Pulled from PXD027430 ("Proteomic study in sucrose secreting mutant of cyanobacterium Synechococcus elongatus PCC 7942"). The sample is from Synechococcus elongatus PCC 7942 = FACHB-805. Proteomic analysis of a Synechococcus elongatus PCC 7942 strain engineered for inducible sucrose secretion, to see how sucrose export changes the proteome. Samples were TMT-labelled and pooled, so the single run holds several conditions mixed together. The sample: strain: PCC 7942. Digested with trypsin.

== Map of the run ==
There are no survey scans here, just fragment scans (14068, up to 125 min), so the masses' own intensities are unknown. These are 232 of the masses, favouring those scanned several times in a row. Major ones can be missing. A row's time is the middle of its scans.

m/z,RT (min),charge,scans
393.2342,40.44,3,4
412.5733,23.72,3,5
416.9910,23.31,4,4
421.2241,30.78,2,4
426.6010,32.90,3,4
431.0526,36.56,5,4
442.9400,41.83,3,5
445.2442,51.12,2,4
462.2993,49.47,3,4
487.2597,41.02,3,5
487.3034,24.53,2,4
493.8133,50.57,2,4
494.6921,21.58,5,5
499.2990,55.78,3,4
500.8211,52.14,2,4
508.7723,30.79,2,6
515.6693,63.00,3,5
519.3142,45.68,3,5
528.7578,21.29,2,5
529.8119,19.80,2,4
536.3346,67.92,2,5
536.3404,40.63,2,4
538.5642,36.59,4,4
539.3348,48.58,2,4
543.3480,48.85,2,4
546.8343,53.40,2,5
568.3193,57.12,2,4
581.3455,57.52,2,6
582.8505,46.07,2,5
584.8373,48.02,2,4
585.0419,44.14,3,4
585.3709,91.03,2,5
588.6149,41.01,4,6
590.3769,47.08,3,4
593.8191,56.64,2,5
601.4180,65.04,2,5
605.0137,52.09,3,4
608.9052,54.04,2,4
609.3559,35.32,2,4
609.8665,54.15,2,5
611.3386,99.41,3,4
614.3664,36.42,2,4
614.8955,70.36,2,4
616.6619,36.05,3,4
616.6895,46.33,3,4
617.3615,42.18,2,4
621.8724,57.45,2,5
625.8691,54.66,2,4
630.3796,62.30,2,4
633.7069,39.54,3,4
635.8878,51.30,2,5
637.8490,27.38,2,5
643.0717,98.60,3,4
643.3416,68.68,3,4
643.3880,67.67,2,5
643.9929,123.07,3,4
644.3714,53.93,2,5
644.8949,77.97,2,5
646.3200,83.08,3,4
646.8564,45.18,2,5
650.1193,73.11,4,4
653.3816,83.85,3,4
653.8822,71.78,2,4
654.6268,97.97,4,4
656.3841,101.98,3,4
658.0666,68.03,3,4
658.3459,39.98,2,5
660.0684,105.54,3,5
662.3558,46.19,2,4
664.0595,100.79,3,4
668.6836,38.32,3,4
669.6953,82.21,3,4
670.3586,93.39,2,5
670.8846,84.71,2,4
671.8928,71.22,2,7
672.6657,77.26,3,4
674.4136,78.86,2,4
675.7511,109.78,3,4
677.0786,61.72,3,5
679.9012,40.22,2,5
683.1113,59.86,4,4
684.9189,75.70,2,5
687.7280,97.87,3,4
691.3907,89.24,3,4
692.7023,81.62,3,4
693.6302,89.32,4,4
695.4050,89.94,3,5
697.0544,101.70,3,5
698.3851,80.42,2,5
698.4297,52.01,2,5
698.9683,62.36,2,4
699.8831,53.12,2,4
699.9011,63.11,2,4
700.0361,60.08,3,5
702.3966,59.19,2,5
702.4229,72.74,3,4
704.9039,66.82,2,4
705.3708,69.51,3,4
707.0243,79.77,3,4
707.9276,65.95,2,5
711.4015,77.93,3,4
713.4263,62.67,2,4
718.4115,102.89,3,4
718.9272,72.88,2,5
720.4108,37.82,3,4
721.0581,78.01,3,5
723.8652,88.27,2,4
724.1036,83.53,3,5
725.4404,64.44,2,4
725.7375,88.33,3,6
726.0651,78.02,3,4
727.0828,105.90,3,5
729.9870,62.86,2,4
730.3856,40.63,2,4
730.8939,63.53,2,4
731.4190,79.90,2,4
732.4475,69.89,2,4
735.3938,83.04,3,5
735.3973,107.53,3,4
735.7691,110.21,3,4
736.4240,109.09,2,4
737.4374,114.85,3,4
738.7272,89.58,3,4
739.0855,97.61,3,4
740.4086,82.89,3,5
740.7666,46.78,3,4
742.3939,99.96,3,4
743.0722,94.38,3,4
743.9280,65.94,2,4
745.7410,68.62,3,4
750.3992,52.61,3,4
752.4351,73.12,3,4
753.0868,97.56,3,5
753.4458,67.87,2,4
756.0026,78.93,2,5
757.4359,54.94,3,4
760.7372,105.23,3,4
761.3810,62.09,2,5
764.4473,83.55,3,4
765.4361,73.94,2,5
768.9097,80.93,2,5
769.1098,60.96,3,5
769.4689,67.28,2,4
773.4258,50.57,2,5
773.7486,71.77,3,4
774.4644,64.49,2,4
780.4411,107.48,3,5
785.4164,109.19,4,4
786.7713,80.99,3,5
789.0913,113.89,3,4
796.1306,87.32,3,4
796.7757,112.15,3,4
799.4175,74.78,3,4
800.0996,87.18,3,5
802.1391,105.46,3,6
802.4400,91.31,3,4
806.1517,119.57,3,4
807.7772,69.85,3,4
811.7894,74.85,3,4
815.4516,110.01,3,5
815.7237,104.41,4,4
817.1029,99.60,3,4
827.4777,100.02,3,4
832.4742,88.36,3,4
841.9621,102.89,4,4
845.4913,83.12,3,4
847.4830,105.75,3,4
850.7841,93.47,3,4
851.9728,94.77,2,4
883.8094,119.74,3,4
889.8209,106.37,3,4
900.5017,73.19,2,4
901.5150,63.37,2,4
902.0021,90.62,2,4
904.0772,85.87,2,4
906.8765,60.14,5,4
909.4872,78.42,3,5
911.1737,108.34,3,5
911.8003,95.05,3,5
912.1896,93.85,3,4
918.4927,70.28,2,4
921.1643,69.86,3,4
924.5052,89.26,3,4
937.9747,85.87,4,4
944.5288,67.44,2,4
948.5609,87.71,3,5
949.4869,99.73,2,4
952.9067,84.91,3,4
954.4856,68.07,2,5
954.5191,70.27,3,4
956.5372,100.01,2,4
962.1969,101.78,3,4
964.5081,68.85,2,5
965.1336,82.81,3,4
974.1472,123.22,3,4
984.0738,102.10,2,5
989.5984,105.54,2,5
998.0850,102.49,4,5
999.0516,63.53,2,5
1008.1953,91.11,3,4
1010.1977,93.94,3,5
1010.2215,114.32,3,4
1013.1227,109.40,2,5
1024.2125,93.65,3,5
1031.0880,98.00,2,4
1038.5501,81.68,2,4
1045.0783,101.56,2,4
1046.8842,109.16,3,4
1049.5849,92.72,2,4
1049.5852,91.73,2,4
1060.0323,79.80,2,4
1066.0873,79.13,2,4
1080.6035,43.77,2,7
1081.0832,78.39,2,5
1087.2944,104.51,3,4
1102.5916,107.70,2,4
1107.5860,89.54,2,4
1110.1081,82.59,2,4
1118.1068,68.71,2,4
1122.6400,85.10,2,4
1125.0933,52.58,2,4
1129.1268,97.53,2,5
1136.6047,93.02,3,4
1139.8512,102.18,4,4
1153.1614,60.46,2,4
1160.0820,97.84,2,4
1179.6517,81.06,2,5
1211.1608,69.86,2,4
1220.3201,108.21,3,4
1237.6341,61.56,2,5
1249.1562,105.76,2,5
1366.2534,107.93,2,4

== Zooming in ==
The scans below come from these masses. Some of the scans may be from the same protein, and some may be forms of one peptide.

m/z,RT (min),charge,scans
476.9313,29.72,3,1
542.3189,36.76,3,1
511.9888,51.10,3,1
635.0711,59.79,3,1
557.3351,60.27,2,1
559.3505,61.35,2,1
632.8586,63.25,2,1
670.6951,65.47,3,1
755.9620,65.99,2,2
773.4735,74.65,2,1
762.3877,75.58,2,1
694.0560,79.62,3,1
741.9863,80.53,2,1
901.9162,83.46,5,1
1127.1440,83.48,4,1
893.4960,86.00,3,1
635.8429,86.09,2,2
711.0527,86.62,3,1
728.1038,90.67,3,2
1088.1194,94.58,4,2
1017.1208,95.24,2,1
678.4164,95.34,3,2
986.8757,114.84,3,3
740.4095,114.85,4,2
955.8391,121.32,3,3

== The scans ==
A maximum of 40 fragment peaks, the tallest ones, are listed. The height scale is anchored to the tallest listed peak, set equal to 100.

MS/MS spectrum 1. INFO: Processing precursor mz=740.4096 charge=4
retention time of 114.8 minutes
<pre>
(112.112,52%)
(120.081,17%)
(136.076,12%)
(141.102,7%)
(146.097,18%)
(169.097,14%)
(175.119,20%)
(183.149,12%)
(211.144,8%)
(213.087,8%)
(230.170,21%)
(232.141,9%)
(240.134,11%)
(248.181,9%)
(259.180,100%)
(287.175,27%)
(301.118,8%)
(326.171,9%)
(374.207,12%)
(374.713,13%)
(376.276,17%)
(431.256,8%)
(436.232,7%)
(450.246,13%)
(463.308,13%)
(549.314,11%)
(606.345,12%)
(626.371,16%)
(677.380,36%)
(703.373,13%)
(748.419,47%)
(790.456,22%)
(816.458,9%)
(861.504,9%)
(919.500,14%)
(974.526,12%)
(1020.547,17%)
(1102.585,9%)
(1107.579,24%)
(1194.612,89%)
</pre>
Matched peaks:
748.419 b6
677.380 b5
230.170 whole tag
175.119 y1
703.373 y6
974.526 y9
136.076 immonium Y
606.345 b4
240.134 internal APA
861.504 b7
816.458 y7
1102.585 y10
Sequence: [TMT6plex]-YAAAAALETLAPAATQLQSAIAETLNR, 90%

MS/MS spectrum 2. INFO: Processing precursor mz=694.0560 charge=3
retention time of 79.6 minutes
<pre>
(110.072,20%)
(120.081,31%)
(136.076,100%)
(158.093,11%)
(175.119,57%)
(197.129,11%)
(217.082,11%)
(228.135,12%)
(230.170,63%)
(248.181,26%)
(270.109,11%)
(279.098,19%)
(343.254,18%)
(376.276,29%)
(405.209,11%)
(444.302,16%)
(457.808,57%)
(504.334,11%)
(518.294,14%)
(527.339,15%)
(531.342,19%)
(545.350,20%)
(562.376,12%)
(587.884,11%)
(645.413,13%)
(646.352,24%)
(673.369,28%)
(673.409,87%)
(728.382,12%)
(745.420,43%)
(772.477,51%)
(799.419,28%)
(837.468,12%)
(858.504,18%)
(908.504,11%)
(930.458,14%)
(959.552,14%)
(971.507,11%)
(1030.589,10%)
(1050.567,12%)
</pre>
Matched peaks:
136.076 immonium Y
673.409 b4
230.170 whole tag
175.119 y1
772.477 b5
745.420 y6
646.352 y5
545.350 b3
279.098 internal YD
343.254 b1
858.504 y7
444.302 b2
527.339 b3-H2O
959.552 y8
518.294 y4
645.413 a4
228.135 internal QV
1050.567 b7
405.209 y3
158.093 y1-NH3
1030.589 y9
Sequence: [TMT6plex]-LTTQVYDATLVQLTER, 99%

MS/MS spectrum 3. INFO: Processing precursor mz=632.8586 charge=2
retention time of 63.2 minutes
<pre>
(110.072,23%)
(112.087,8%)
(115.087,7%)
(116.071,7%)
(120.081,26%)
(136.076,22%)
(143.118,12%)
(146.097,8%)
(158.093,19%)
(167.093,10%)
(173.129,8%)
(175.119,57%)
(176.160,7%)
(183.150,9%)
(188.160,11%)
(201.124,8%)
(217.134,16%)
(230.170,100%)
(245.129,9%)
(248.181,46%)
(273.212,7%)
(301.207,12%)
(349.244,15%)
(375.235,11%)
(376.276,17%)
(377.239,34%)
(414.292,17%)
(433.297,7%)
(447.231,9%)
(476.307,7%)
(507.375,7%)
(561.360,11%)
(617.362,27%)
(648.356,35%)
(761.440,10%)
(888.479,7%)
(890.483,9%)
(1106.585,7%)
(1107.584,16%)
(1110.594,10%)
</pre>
Matched peaks:
230.170 whole tag
175.119 y1
648.356 b4
377.239 b1
617.362 y5
120.081 immonium F
158.093 y1-NH3
349.244 a1
375.235 y3
761.440 b5
890.483 b6
112.087 immonium R-NH3
888.479 y8
476.307 b2
Sequence: [TMT6plex]-FVGDLESLR, 99%

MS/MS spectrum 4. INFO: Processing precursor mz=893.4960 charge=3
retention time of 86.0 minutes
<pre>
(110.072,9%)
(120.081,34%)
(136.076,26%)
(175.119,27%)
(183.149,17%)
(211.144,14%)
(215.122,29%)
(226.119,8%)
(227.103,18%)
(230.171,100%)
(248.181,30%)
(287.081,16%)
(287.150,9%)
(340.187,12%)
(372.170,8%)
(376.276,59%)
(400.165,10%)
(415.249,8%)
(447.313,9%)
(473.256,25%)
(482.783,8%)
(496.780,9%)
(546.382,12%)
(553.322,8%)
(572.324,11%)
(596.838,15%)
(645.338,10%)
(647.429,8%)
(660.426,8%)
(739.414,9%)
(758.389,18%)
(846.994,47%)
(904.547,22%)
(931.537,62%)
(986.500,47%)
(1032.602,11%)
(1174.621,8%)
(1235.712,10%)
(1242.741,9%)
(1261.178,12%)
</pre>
Matched peaks:
230.171 whole tag
376.276 y1
986.500 b8
846.994 y13++
120.081 immonium F
473.256 b3
904.547 y6
758.389 b6
546.382 y3
1032.602 y8
572.324 b4
645.338 b10++
1242.741 y10
660.426 y4
226.119 internal GAP
Sequence: [TMT6plex]-GGEVGELDFRFPIGAPFNGLK[TMT6plex], 99%

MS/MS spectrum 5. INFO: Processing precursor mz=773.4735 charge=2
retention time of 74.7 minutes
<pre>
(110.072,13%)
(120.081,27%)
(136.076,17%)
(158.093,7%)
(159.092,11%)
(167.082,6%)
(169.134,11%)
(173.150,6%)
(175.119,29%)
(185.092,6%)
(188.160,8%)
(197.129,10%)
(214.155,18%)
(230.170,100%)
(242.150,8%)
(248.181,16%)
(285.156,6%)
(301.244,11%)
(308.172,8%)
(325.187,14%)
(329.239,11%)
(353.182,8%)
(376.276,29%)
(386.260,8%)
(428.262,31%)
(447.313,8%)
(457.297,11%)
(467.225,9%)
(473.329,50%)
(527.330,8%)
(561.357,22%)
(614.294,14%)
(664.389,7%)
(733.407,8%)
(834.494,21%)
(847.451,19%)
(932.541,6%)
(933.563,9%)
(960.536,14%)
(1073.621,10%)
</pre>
Matched peaks:
230.170 whole tag
473.329 y2
376.276 y1
120.081 immonium F
847.451 b6
960.536 b7
457.297 b3
301.244 a1
329.239 b1
1073.621 b8
386.260 b2
733.407 b5
932.541 a7
Sequence: [TMT6plex]-VGAFENLLPK[TMT6plex], 99%

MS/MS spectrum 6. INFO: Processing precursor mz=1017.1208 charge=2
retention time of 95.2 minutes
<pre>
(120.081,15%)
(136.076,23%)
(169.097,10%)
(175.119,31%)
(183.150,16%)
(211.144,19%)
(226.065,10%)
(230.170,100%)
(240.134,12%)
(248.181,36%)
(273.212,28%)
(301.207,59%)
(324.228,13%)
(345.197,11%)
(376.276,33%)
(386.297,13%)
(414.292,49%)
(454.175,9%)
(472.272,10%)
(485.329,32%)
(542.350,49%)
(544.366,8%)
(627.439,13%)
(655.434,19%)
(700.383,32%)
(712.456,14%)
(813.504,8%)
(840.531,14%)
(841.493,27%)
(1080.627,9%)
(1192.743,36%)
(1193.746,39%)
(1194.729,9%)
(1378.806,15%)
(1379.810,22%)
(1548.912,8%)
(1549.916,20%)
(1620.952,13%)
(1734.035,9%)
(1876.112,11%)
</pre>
Matched peaks:
230.170 whole tag
301.207 b1
542.350 b4
414.292 b2
1193.746 y12 iso1
1192.743 y12
485.329 b3
175.119 y1
273.212 a1
841.493 b7
1379.810 y14 iso1
655.434 b5
211.144 internal LP
183.150 internal LP-CO
1378.806 y14
712.456 b6
840.531 y8
386.297 a2
627.439 a5
324.228 internal LPL
240.134 internal PAA
169.097 internal PA
1080.627 b10
1548.912 y16
813.504 a7
Sequence: [TMT6plex]-ALAGIGEPAALPLLLSAAR, 99%

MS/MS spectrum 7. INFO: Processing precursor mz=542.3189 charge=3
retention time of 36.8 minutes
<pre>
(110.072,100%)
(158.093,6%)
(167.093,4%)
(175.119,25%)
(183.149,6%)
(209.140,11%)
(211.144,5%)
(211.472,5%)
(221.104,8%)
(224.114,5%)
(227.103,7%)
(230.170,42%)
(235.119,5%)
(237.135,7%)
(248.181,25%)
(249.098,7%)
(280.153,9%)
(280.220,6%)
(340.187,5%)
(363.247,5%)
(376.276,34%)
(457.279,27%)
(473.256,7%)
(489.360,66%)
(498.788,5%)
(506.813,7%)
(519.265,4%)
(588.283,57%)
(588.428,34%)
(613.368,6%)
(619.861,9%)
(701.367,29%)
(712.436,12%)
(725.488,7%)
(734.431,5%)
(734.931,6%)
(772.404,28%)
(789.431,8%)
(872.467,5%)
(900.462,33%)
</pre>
Matched peaks:
110.072 immonium H
489.360 y2
588.283 b3
230.170 whole tag
376.276 y1
588.428 y3
900.462 b6
701.367 b4
772.404 b5
209.140 internal HV-CO
725.488 y4
473.256 b2
237.135 internal HV
872.467 a6
363.247 y4++
519.265 b7++
Sequence: [TMT6plex]-NEDIAQHVLK[TMT6plex], 99%

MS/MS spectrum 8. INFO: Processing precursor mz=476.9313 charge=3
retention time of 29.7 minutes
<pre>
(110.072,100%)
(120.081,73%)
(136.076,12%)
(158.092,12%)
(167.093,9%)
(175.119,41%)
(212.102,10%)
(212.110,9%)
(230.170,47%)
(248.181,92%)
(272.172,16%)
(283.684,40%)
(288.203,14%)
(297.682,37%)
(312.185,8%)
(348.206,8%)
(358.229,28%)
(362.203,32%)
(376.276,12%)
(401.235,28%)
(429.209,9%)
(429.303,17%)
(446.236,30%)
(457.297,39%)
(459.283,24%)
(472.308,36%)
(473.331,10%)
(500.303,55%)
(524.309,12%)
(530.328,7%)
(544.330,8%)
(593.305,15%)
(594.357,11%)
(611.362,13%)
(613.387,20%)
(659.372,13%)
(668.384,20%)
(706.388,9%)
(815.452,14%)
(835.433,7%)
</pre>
Matched peaks:
110.072 immonium H
120.081 immonium F
230.170 whole tag
175.119 y1
457.297 b2
297.682 b3++
362.203 b4++
446.236 y4
358.229 b1
429.303 a2
593.305 y5
158.092 y1-NH3
594.357 b3
706.388 y6
429.209 y4-NH3
835.433 y7
Sequence: [TMT6plex]-QVHELFPSSR, 99%

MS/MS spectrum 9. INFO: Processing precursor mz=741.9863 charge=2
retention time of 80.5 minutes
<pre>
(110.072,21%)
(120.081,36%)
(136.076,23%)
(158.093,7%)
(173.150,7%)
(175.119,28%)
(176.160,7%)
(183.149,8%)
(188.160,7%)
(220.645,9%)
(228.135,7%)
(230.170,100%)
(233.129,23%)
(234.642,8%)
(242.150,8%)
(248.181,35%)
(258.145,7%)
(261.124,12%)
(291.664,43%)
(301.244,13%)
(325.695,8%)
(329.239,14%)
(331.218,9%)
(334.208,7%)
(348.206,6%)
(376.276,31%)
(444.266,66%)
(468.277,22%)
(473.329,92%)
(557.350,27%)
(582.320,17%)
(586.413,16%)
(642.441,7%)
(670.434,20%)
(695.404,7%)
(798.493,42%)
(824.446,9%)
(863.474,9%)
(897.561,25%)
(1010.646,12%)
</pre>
Matched peaks:
230.170 whole tag
473.329 y2
444.266 b2
798.493 b5
376.276 y1
557.350 b3
897.561 b6
670.434 b4
586.413 y3
329.239 b1
301.244 a1
1010.646 b7
242.150 internal LQ
642.441 a4
228.135 internal QV
Sequence: [TMT6plex]-VDILQVLPK[TMT6plex], 99%
Probable second peptide in the scan: [TMT6plex]-THNLEPYFESFINNLR/3 at m/z 741.72, with y1 175.119, b2 468.277, b3 582.320, b4 695.404, b5 824.446, y7 863.474

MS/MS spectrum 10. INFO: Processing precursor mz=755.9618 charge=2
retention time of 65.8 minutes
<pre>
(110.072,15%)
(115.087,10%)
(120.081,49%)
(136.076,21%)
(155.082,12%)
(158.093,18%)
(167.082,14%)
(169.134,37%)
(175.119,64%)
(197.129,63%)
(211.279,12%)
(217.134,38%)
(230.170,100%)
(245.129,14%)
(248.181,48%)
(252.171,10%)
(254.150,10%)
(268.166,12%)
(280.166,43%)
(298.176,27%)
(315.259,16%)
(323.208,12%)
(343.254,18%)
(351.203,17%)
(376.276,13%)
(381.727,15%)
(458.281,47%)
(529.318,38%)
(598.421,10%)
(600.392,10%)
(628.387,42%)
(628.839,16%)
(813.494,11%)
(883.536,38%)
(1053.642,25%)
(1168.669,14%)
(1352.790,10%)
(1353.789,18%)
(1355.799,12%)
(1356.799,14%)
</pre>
Matched peaks:
230.170 whole tag
175.119 y1
458.281 b2
628.387 b4
529.318 b3
883.536 y8
1053.642 y10
343.254 b1
158.093 y1-NH3
315.259 a1
1168.669 y11
268.166 internal AVP
600.392 a4
Sequence: [TMT6plex]-LDAVPVATVQLR, 90%

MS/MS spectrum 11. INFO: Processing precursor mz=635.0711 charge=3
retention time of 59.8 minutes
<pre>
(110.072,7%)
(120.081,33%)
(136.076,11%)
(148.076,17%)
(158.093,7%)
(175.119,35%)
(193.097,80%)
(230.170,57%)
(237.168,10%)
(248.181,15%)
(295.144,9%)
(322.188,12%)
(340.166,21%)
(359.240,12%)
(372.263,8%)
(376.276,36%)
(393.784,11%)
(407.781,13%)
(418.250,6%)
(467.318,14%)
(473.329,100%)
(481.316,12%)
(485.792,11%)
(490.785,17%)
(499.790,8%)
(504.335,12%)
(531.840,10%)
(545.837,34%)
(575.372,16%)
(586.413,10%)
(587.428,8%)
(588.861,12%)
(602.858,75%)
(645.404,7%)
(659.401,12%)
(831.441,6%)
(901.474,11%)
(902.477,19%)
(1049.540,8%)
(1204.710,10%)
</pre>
Against scan 5, the neutral mass is about 357.26 Da heavier. Recurring here: scan 5's y1 and y2. Moved by the same mass: scan 5's b6 to 1204.710 (b7 here).
Matched peaks:
473.329 y2
602.858 b7++
230.170 whole tag
376.276 y1
545.837 b6++
120.081 immonium F
407.781 b4++
481.316 b5++
659.401 b8++
586.413 y3
237.168 y2++
1204.710 b7
372.263 b3++
587.428 b1
Sequence: [TMT6plex]-K[TMT6plex]VGAFENLLPK[TMT6plex], 99%

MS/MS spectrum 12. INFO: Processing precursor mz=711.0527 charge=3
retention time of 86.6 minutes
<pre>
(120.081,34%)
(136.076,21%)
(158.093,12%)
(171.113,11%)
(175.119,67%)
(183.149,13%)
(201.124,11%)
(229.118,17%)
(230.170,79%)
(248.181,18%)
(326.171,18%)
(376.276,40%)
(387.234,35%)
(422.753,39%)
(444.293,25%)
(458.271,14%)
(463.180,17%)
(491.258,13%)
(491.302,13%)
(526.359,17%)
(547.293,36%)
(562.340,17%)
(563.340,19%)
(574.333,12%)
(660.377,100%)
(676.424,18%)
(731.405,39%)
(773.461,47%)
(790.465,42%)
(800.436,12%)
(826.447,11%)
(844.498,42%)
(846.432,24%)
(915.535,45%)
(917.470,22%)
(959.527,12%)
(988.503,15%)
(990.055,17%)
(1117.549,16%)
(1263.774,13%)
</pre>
Matched peaks:
660.377 b4
230.170 whole tag
175.119 y1
773.461 b5
915.535 b7
844.498 b6
731.405 y7
547.293 b3
444.293 y4
846.432 y8
917.470 y9
229.118 internal VE
1117.549 y11
988.503 y10
158.093 y1-NH3
201.124 internal VE-CO
171.113 internal AV
Sequence: [TMT6plex]-STELIAAVEAADSAEGLVR, 99%

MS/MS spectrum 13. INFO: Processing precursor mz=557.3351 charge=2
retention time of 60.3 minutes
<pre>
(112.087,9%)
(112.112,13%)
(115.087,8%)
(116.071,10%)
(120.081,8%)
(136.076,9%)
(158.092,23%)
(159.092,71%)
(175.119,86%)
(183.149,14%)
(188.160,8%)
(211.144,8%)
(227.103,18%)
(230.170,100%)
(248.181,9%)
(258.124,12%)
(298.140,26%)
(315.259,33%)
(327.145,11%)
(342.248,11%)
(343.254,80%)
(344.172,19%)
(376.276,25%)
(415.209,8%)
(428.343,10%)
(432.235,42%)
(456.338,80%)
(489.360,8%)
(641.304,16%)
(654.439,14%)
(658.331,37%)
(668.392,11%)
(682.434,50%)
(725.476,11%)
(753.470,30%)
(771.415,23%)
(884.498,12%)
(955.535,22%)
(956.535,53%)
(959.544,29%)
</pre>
Matched peaks:
230.170 whole tag
175.119 y1
343.254 b1
456.338 b2
159.092 immonium W
682.434 b4
432.235 y3
658.331 y5
315.259 a1
753.470 b5
298.140 internal PEA
158.092 y1-NH3
771.415 y6
344.172 y2-NH3
227.103 internal PE
641.304 y5-NH3
183.149 internal LP-CO
654.439 a4
258.124 internal AW
725.476 a5
428.343 a2
112.087 immonium R-NH3
415.209 y3-NH3
211.144 internal LP
Sequence: [TMT6plex]-LLPEAWR, 99%

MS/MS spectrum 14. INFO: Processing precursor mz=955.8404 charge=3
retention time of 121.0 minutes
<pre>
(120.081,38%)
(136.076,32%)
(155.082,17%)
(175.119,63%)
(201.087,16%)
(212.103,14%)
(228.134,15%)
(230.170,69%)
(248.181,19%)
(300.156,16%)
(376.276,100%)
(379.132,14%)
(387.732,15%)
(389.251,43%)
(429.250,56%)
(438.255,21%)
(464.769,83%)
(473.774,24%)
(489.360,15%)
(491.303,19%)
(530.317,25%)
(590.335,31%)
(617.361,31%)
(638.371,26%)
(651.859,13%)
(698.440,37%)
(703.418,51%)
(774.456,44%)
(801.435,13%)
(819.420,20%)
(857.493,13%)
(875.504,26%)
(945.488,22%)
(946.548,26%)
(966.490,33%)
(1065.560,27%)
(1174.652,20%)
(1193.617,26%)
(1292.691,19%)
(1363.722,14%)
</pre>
Matched peaks:
230.170 whole tag
175.119 y1
703.418 b5
774.456 b6
389.251 y3
120.081 immonium F
966.490 y8
590.335 b4
617.361 y5
1065.560 y9
875.504 b7
1193.617 y10
946.548 b8
819.420 y7
1174.652 b10
1292.691 y11
300.156 internal ALD
201.087 internal AE
228.134 internal VQ
1363.722 y12
857.493 b7-H2O
Sequence: [TMT6plex]-ATSTIATALDAGAEAVQVFSDLDTLR, 99%

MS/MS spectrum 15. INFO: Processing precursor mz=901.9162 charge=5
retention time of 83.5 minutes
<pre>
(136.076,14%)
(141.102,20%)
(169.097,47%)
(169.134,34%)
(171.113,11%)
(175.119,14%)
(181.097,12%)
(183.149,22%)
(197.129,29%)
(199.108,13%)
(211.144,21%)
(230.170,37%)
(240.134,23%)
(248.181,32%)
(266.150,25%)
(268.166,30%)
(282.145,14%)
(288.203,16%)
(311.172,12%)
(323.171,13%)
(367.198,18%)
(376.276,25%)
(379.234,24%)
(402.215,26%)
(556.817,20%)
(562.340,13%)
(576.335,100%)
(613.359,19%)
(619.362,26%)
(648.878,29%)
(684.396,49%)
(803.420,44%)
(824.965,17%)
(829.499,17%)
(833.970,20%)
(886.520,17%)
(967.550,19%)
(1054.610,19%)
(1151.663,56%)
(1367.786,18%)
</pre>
Matched peaks:
576.335 y10++
1151.663 y10
684.396 b12++
169.097 internal AP
803.420 b6
230.170 whole tag
169.134 internal PV-CO
268.166 internal PVA
197.129 internal PV
648.878 b11++
619.362 y4
402.215 b6++
376.276 y1
266.150 internal PAP
379.234 internal PAPL
240.134 internal AAP
183.149 internal PI-CO
211.144 internal PI
556.817 b9++
141.102 internal AP-CO
833.970 b15++
967.550 b18++
613.359 b10++
1054.610 y9
1367.786 b12
367.198 internal PAPT
829.499 y6
824.965 b15-H2O++
886.520 y7
562.340 y3
199.108 internal PT
323.171 internal PPAG
311.172 internal PAAA
181.097 internal PT-H2O
171.113 internal VA
Sequence: [TMT6plex]-RGSTGDPIVIAAPTTPVAVAPVPAPLPAPTPAAAPPAGPLGGEK[TMT6plex], 90%

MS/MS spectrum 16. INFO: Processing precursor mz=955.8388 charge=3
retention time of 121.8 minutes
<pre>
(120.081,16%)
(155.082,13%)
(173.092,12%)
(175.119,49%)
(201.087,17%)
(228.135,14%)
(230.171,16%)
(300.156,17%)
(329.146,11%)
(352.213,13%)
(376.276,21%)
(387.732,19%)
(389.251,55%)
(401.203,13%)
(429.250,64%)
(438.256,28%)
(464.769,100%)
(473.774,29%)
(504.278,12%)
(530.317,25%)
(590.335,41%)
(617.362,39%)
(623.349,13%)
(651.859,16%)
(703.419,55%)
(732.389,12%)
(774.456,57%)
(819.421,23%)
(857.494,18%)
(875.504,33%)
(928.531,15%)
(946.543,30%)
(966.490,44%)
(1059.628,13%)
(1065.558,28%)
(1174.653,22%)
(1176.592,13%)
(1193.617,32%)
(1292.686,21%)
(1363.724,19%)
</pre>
Same precursor as scan 14. Shared peaks include that scan's y3, y5, y7, y8, y9, y10, y11 and y12.
Matched peaks:
774.456 b6
703.419 b5
389.251 y3
175.119 y1
966.490 y8
590.335 b4
617.362 y5
875.504 b7
1193.617 y10
946.543 b8
1065.558 y9
819.421 y7
1174.653 b10
1292.686 y11
1363.724 y12
857.494 b7-H2O
201.087 internal AE
300.156 internal ALD
230.171 whole tag
120.081 immonium F
928.531 b8-H2O
228.135 internal VQ
155.082 internal AT-H2O
1059.628 b9
1176.592 y10-NH3
401.203 internal TALD
732.389 y6
504.278 y4
173.092 internal AT
329.146 internal AGAE
Sequence: [TMT6plex]-ATSTIATALDAGAEAVQVFSDLDTLR, 99%

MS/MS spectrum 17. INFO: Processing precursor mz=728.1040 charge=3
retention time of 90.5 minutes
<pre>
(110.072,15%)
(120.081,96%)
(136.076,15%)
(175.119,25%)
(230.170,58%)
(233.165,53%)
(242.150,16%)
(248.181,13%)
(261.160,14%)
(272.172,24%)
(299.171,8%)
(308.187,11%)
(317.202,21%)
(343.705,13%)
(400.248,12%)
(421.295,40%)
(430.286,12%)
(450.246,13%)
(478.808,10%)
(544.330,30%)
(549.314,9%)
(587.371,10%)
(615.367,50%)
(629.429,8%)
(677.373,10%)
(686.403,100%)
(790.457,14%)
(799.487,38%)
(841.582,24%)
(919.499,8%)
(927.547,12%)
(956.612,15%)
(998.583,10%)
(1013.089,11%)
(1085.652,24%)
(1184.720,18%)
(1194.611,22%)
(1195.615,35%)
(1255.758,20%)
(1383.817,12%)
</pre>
Matched peaks:
686.403 b5
230.170 whole tag
615.367 b4
421.295 y5++
799.487 b6
544.330 b3
175.119 y1
1085.652 y7
841.582 y5
272.172 y2
317.202 b1
1255.758 y9
1184.720 y8
242.150 internal IQ
956.612 y6
927.547 b7
1383.817 y10
430.286 b2
998.583 b8
478.808 y6++
587.371 a4
629.429 y3
299.171 internal INA
Sequence: [TMT6plex]-SINAAIQAVEDLVK[TMT6plex]PR, 99%

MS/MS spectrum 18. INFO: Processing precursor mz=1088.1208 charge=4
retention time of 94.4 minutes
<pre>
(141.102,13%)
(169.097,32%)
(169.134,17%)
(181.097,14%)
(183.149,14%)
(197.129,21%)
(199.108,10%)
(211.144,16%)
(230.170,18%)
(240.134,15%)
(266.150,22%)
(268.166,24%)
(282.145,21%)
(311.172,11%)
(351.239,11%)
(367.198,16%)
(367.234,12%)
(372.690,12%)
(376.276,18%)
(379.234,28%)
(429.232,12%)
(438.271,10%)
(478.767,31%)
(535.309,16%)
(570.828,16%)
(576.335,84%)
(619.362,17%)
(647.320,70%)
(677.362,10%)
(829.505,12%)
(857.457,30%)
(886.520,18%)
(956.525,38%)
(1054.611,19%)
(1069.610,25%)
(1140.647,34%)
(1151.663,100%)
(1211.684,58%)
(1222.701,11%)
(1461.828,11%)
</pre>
Compared with scan 15, the neutral mass is about 156.09 Da lighter. Shared peaks include that scan's y1, y4, y6, y7, y9, y10 and y10++. Moved by the same mass: scan 15's b6 to 647.320 (b5 here), b12 to 1211.684 (b11 here).
Matched peaks:
1151.663 y10
576.335 y10++
647.320 b5
1211.684 b11
956.525 b8
1140.647 b10
169.097 internal AP
857.457 b7
379.234 internal PAPL
1069.610 b9
268.166 internal PVA
266.150 internal PAP
197.129 internal PV
1054.611 y9
376.276 y1
886.520 y7
230.170 whole tag
169.134 internal PV-CO
619.362 y4
211.144 internal PI
367.198 internal PAPT
240.134 internal AAP
183.149 internal PI-CO
181.097 internal PT-H2O
141.102 internal AP-CO
367.234 internal PVAV
829.505 y6
311.172 internal PAAA
1222.701 y11
1461.828 y14
438.271 internal PVAVA
199.108 internal PT
Sequence: [TMT6plex]-GSTGDPIVIAAPTTPVAVAPVPAPLPAPTPAAAPPAGPLGGEK[TMT6plex], 90%

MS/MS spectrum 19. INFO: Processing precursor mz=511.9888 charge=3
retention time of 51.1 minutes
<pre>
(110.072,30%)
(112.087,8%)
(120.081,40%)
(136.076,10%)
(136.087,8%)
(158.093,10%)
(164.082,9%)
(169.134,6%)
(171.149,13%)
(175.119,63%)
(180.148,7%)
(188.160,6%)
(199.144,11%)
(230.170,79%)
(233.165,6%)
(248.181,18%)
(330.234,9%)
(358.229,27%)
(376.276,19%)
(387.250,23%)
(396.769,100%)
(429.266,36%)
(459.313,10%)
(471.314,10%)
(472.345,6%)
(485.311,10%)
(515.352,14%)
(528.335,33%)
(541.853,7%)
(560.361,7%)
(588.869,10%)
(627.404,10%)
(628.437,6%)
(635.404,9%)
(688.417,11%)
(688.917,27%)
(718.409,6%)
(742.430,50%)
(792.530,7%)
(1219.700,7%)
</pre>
Matched peaks:
396.769 y4++
230.170 whole tag
175.119 y1
742.430 b5
120.081 immonium F
429.266 b2
528.335 b3
358.229 b1
515.352 y2-NH3
171.149 internal VV-CO
199.144 internal VV
627.404 b4
158.093 y1-NH3
588.869 y8++
330.234 a1
112.087 immonium R-NH3
792.530 y4
628.437 y3-NH3
Sequence: [TMT6plex]-QAVVDFLK[TMT6plex]R, 99%

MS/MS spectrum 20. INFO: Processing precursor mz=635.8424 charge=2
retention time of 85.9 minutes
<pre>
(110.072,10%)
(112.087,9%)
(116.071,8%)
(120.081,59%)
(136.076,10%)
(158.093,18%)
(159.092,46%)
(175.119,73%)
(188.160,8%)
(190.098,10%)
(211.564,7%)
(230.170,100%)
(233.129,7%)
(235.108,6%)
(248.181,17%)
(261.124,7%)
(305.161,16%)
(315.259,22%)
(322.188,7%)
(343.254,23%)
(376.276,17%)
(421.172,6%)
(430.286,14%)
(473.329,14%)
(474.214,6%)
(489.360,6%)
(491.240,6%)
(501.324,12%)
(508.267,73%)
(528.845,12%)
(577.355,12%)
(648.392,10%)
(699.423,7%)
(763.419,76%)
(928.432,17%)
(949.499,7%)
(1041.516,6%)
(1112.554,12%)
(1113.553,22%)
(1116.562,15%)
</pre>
Matched peaks:
230.170 whole tag
763.419 b5
175.119 y1
508.267 y3
120.081 immonium F
159.092 immonium W
343.254 b1
315.259 a1
158.093 y1-NH3
928.432 y7
305.161 y2-NH3
430.286 b2
577.355 b3
648.392 b4
112.087 immonium R-NH3
322.188 y2
949.499 b6
491.240 y3-NH3
235.108 internal SF
421.172 internal SFAD
Sequence: [TMT6plex]-ISFADWFR, 99%

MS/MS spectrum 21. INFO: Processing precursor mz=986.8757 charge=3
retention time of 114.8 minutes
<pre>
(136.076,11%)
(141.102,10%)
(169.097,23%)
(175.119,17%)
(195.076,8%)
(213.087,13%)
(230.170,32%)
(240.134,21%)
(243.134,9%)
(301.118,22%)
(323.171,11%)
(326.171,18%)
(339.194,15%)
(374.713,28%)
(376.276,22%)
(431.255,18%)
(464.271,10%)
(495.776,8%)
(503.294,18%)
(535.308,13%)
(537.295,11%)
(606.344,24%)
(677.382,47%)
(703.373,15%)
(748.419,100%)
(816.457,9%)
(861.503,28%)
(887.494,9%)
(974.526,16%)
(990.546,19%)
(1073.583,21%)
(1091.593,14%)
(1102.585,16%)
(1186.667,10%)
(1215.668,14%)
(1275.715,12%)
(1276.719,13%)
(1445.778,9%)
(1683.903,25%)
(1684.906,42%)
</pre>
The same neutral mass as scan 1, at another charge and at about the same time. Recurring here: scan 1's b5, b6, b7, y1, y6, y7, y9 and y10.
Matched peaks:
748.419 b6
677.382 b5
1684.906 y16 iso1
230.170 whole tag
861.503 b7
1683.903 y16
606.344 b4
169.097 internal AP
1073.583 b9-H2O
240.134 internal APA
990.546 b8
503.294 y4
175.119 y1
1102.585 y10
974.526 y9
703.373 y6
1091.593 b9
1215.668 y11
535.308 b3
1276.719 b11 iso1
1275.715 b11
136.076 immonium Y
141.102 internal AP-CO
464.271 b2
1186.667 b10-H2O
816.457 y7
243.134 internal LE
887.494 y8
Sequence: [TMT6plex]-YAAAAALETLAPAATQLQSAIAETLNR, 99%

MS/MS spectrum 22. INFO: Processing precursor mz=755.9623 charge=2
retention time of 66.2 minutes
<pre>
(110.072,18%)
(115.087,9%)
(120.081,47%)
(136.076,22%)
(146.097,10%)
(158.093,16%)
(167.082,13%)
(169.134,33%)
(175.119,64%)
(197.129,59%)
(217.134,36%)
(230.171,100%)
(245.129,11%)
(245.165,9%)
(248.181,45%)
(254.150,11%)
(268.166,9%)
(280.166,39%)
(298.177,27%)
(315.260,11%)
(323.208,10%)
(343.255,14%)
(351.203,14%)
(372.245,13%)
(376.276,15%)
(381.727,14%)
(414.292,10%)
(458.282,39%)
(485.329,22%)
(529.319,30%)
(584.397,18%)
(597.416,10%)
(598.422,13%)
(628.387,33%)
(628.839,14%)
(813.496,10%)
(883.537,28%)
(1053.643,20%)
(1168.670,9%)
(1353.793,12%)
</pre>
The same precursor as scan 10 and at about the same time. Recurring here: that scan's b1, b2, b3, b4, y1, y8, y10 and y11.
Matched peaks:
230.171 whole tag
175.119 y1
458.282 b2
628.387 b4
529.319 b3
883.537 y8
1053.643 y10
158.093 y1-NH3
343.255 b1
315.260 a1
268.166 internal AVP
1168.670 y11
Sequence: [TMT6plex]-LDAVPVATVQLR, 90%

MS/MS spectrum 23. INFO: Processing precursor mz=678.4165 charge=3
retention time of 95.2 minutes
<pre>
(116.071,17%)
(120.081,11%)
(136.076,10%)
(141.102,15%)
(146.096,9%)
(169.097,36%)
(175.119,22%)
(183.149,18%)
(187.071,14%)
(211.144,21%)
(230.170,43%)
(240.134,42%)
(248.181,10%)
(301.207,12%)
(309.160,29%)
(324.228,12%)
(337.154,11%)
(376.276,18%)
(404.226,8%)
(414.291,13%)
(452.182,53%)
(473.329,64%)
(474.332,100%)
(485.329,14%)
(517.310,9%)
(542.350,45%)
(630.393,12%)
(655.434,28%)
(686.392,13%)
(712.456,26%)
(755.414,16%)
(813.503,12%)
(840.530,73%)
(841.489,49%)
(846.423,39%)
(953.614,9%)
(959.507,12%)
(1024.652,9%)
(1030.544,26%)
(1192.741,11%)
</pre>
Same neutral mass as scan 6, in a different charge state and at about the same time. Recurring here: that scan's b2, b3, b4, b5, b6, y1, y8 and y12.
Matched peaks:
840.530 y8
542.350 b4
230.170 whole tag
240.134 internal PAA
655.434 b5
712.456 b6
175.119 y1
485.329 b3
414.291 b2
301.207 b1
324.228 internal LPL
630.393 y6
1192.741 y12
1024.652 y10
517.310 y5
953.614 y9
404.226 y4
Sequence: [TMT6plex]-ALAGIGEPAALPLLLSAAR, 99%
Probable second peptide in the scan: [TMT6plex]-VEIDC[Carbamidomethyl]IAVLP/2 at m/z 679.38, with y1 116.071, b4 686.392, b5 846.423, b6 959.507, b7 1030.544

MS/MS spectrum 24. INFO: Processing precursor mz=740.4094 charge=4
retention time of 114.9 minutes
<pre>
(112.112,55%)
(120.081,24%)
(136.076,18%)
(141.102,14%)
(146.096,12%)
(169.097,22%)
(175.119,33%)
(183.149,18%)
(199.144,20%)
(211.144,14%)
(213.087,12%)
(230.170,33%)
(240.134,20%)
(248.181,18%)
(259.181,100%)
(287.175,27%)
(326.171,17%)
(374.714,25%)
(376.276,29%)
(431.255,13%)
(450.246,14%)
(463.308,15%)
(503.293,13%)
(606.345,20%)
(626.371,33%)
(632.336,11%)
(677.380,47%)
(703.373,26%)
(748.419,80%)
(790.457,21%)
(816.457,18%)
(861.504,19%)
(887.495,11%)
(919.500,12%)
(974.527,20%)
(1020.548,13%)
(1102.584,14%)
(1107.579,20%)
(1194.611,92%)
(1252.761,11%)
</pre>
The same precursor as scan 1 and at about the same time. The peaks in common include scan 1's b5, b6, b7, y1, y6, y7, y9 and y10.
Matched peaks:
748.419 b6
677.380 b5
230.170 whole tag
175.119 y1
703.373 y6
974.527 y9
240.134 internal APA
606.345 b4
861.504 b7
136.076 immonium Y
816.457 y7
1102.584 y10
503.293 y4
632.336 y5
887.495 y8
Sequence: [TMT6plex]-YAAAAALETLAPAATQLQSAIAETLNR, 90%

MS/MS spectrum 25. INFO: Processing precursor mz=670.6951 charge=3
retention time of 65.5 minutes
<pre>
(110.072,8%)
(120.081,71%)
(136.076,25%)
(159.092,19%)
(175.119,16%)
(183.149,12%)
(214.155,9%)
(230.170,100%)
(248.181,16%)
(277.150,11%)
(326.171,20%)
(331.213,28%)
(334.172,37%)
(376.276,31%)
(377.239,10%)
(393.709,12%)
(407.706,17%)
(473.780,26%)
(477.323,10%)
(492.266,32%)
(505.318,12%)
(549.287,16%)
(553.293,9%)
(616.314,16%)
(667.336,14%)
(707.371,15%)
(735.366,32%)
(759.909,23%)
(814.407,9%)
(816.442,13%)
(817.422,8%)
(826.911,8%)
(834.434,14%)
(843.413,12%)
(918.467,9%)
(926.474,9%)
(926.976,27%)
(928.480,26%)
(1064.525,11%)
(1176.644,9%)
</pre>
Matched peaks:
230.170 whole tag
120.081 immonium F
492.266 b2
735.366 b4
376.276 y1
331.213 y3++
473.780 y6++
759.909 y11++
159.092 immonium W
549.287 b3
707.371 a4
834.434 b5
816.442 y5-NH3
505.318 y2
1064.525 b7
377.239 b1
1176.644 y8
817.422 y12++
Sequence: [TMT6plex]-FDGWVTELGDREK[TMT6plex], 99%

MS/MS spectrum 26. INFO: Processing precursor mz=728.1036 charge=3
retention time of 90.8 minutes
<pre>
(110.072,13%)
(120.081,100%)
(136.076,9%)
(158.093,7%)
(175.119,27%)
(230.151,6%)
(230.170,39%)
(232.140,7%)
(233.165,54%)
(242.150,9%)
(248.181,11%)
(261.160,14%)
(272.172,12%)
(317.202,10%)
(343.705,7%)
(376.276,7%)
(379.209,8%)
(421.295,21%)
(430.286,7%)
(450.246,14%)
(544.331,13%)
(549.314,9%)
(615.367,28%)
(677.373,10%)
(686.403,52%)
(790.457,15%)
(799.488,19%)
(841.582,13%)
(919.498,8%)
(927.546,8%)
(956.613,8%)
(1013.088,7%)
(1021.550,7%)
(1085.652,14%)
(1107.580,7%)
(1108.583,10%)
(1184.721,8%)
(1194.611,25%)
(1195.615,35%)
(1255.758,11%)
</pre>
Same precursor as scan 17 and at about the same time. The peaks in common include scan 17's y1, y2, y5, y5++, y6, y7, y8 and y9.
Matched peaks:
686.403 b5
230.170 whole tag
615.367 b4
175.119 y1
421.295 y5++
799.488 b6
1085.652 y7
544.331 b3
841.582 y5
272.172 y2
1255.758 y9
317.202 b1
956.613 y6
1184.721 y8
927.546 b7
430.286 b2
158.093 y1-NH3
Sequence: [TMT6plex]-SINAAIQAVEDLVK[TMT6plex]PR, 99%

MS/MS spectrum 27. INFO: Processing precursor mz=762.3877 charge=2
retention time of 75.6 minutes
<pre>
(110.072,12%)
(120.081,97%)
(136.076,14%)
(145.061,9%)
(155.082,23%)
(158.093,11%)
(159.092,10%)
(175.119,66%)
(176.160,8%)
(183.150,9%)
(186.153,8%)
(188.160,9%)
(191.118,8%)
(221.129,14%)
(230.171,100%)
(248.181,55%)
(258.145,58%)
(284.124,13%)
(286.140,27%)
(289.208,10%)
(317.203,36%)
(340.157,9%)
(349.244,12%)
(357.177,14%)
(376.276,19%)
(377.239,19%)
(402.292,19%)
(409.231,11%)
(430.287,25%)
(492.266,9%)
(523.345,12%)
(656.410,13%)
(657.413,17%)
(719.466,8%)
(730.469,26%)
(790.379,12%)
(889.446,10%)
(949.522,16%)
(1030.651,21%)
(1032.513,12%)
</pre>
Matched peaks:
230.171 whole tag
120.081 immonium F
175.119 y1
286.140 y5-H2O++
377.239 b1
349.244 a1
1032.513 y9
158.093 y1-NH3
159.092 immonium W
492.266 b2
Sequence: [TMT6plex]-FDGWVTELGDR, 90%

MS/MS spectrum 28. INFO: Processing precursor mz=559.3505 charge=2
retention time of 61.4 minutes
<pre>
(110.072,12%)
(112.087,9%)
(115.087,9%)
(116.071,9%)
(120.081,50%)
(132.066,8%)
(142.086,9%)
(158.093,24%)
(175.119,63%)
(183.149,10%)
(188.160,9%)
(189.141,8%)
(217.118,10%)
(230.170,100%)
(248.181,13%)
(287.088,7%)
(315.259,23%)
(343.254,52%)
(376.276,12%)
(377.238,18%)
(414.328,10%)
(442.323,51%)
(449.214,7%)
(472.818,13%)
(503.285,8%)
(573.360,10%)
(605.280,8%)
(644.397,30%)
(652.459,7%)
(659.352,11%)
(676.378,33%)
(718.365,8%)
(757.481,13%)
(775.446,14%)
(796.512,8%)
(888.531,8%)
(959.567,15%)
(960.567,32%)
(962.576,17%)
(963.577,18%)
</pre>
Matched peaks:
230.170 whole tag
175.119 y1
343.254 b1
442.323 b2
120.081 immonium F
676.378 y6
158.093 y1-NH3
315.259 a1
775.446 y7
659.352 y6-NH3
414.328 a2
112.087 immonium R-NH3
796.512 b6
652.459 b4
449.214 y4-NH3
Sequence: [TMT6plex]-LVPLSGFR, 99%

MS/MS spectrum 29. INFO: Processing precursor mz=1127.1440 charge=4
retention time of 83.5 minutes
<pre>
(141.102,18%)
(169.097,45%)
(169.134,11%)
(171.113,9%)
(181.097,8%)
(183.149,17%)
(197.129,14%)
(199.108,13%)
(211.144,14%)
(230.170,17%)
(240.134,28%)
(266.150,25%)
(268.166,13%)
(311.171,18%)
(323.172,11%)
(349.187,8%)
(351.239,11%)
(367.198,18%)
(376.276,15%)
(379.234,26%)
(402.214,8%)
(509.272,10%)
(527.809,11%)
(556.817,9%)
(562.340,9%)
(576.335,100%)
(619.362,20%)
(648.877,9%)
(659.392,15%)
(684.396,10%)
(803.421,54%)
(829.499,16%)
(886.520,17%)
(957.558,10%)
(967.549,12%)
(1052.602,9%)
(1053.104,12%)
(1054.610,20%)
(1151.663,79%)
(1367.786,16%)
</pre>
The same neutral mass as scan 15, in a different charge state and at about the same time. Shared peaks include that scan's y1, y3, y4, y6, y7, y9, y10 and y10++.
Matched peaks:
576.335 y10++
1151.663 y10
803.421 b6
169.097 internal AP
240.134 internal AAP
379.234 internal PAPL
266.150 internal PAP
619.362 y4
1054.610 y9
141.102 internal AP-CO
367.198 internal PAPT
311.171 internal PAAA
886.520 y7
230.170 whole tag
183.149 internal PI-CO
829.499 y6
1367.786 b12
376.276 y1
211.144 internal PI
197.129 internal PV
268.166 internal PVA
199.108 internal PT
1053.104 b20++ iso1
967.549 b18++
527.809 y9++
323.172 internal PPAG
169.134 internal PV-CO
684.396 b12++
509.272 internal PTPAAA
957.558 y8
562.340 y3
648.877 b11++
1052.602 b20++
556.817 b9++
171.113 internal VA
181.097 internal PT-H2O
402.214 b6++
Sequence: [TMT6plex]-RGSTGDPIVIAAPTTPVAVAPVPAPLPAPTPAAAPPAGPLGGEK[TMT6plex], 90%

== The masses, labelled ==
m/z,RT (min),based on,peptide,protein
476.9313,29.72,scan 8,[TMT6plex]-QVHELFPSSR,zds
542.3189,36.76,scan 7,[TMT6plex]-NEDIAQHVLK[TMT6plex],zds
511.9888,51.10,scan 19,[TMT6plex]-QAVVDFLK[TMT6plex]R,comB
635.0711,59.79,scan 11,[TMT6plex]-K[TMT6plex]VGAFENLLPK[TMT6plex],zds
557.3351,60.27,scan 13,[TMT6plex]-LLPEAWR,zds
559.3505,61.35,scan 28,[TMT6plex]-LVPLSGFR,VanY D-Ala-D-Ala carboxypeptidase. Metallo peptidase. MEROPS family M15B (Q31ML7)
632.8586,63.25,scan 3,[TMT6plex]-FVGDLESLR,VanY D-Ala-D-Ala carboxypeptidase. Metallo peptidase. MEROPS family M15B (Q31ML7)
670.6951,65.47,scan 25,[TMT6plex]-FDGWVTELGDREK[TMT6plex],zds
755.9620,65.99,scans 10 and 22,[TMT6plex]-LDAVPVATVQLR,zds
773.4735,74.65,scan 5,[TMT6plex]-VGAFENLLPK[TMT6plex],zds
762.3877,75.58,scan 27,[TMT6plex]-FDGWVTELGDR,zds
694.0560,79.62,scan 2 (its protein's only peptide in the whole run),[TMT6plex]-LTTQVYDATLVQLTER,ndhD2 (rests on one peptide)
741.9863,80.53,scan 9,[TMT6plex]-VDILQVLPK[TMT6plex],comB
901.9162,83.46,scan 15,[TMT6plex]-RGSTGDPIVIAAPTTPVAVAPVPAPLPAPTPAAAPPAGPLGGEK[TMT6plex],-
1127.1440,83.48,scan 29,[TMT6plex]-RGSTGDPIVIAAPTTPVAVAPVPAPLPAPTPAAAPPAGPLGGEK[TMT6plex],-
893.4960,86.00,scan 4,[TMT6plex]-GGEVGELDFRFPIGAPFNGLK[TMT6plex],zds
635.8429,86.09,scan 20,[TMT6plex]-ISFADWFR,zds
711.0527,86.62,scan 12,[TMT6plex]-STELIAAVEAADSAEGLVR,cpcF
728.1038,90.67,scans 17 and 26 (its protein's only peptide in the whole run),[TMT6plex]-SINAAIQAVEDLVK[TMT6plex]PR,Methyltransferase type 11 domain-containing protein (Q31LY6) (rests on one peptide)
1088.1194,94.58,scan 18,[TMT6plex]-GSTGDPIVIAAPTTPVAVAPVPAPLPAPTPAAAPPAGPLGGEK[TMT6plex],-
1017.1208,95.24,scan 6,[TMT6plex]-ALAGIGEPAALPLLLSAAR,cpcF
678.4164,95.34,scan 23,[TMT6plex]-ALAGIGEPAALPLLLSAAR,cpcF
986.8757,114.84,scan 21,[TMT6plex]-YAAAAALETLAPAATQLQSAIAETLNR,cpcF
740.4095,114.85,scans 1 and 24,[TMT6plex]-YAAAAALETLAPAATQLQSAIAETLNR,cpcF
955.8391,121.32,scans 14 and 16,[TMT6plex]-ATSTIATALDAGAEAVQVFSDLDTLR,comB

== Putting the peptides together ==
- Scans 1, 6, 12, 21, 23 and 24: 3 peptides of Phycobilisome maturation protein (cpcF, Q44116). These scans cover residues 2-20, 85-103 and 156-182 of its 207 residues.
- Scans 3 and 28: 2 peptides of VanY D-Ala-D-Ala carboxypeptidase. Metallo peptidase. MEROPS family M15B (Synpcc7942_1672, Q31ML7). These scans cover residues 118-125 and 221-229 of its 241 residues.
- Scans 4, 5, 7, 8, 10, 11, 13, 20, 22, 25 and 27: 10 peptides of Probable zeta-carotene desaturase (zds, Q31N27). These scans cover residues 70-80, 90-110, 155-162, 288-294, 305-329 and 388-407 of its 481 residues.
- Scans 9, 14, 16 and 19: 3 peptides of Probable 2-phosphosulfolactate phosphatase (comB, Q31K00). These scans cover residues 39-64, 137-145 and 230-238 of its 261 residues.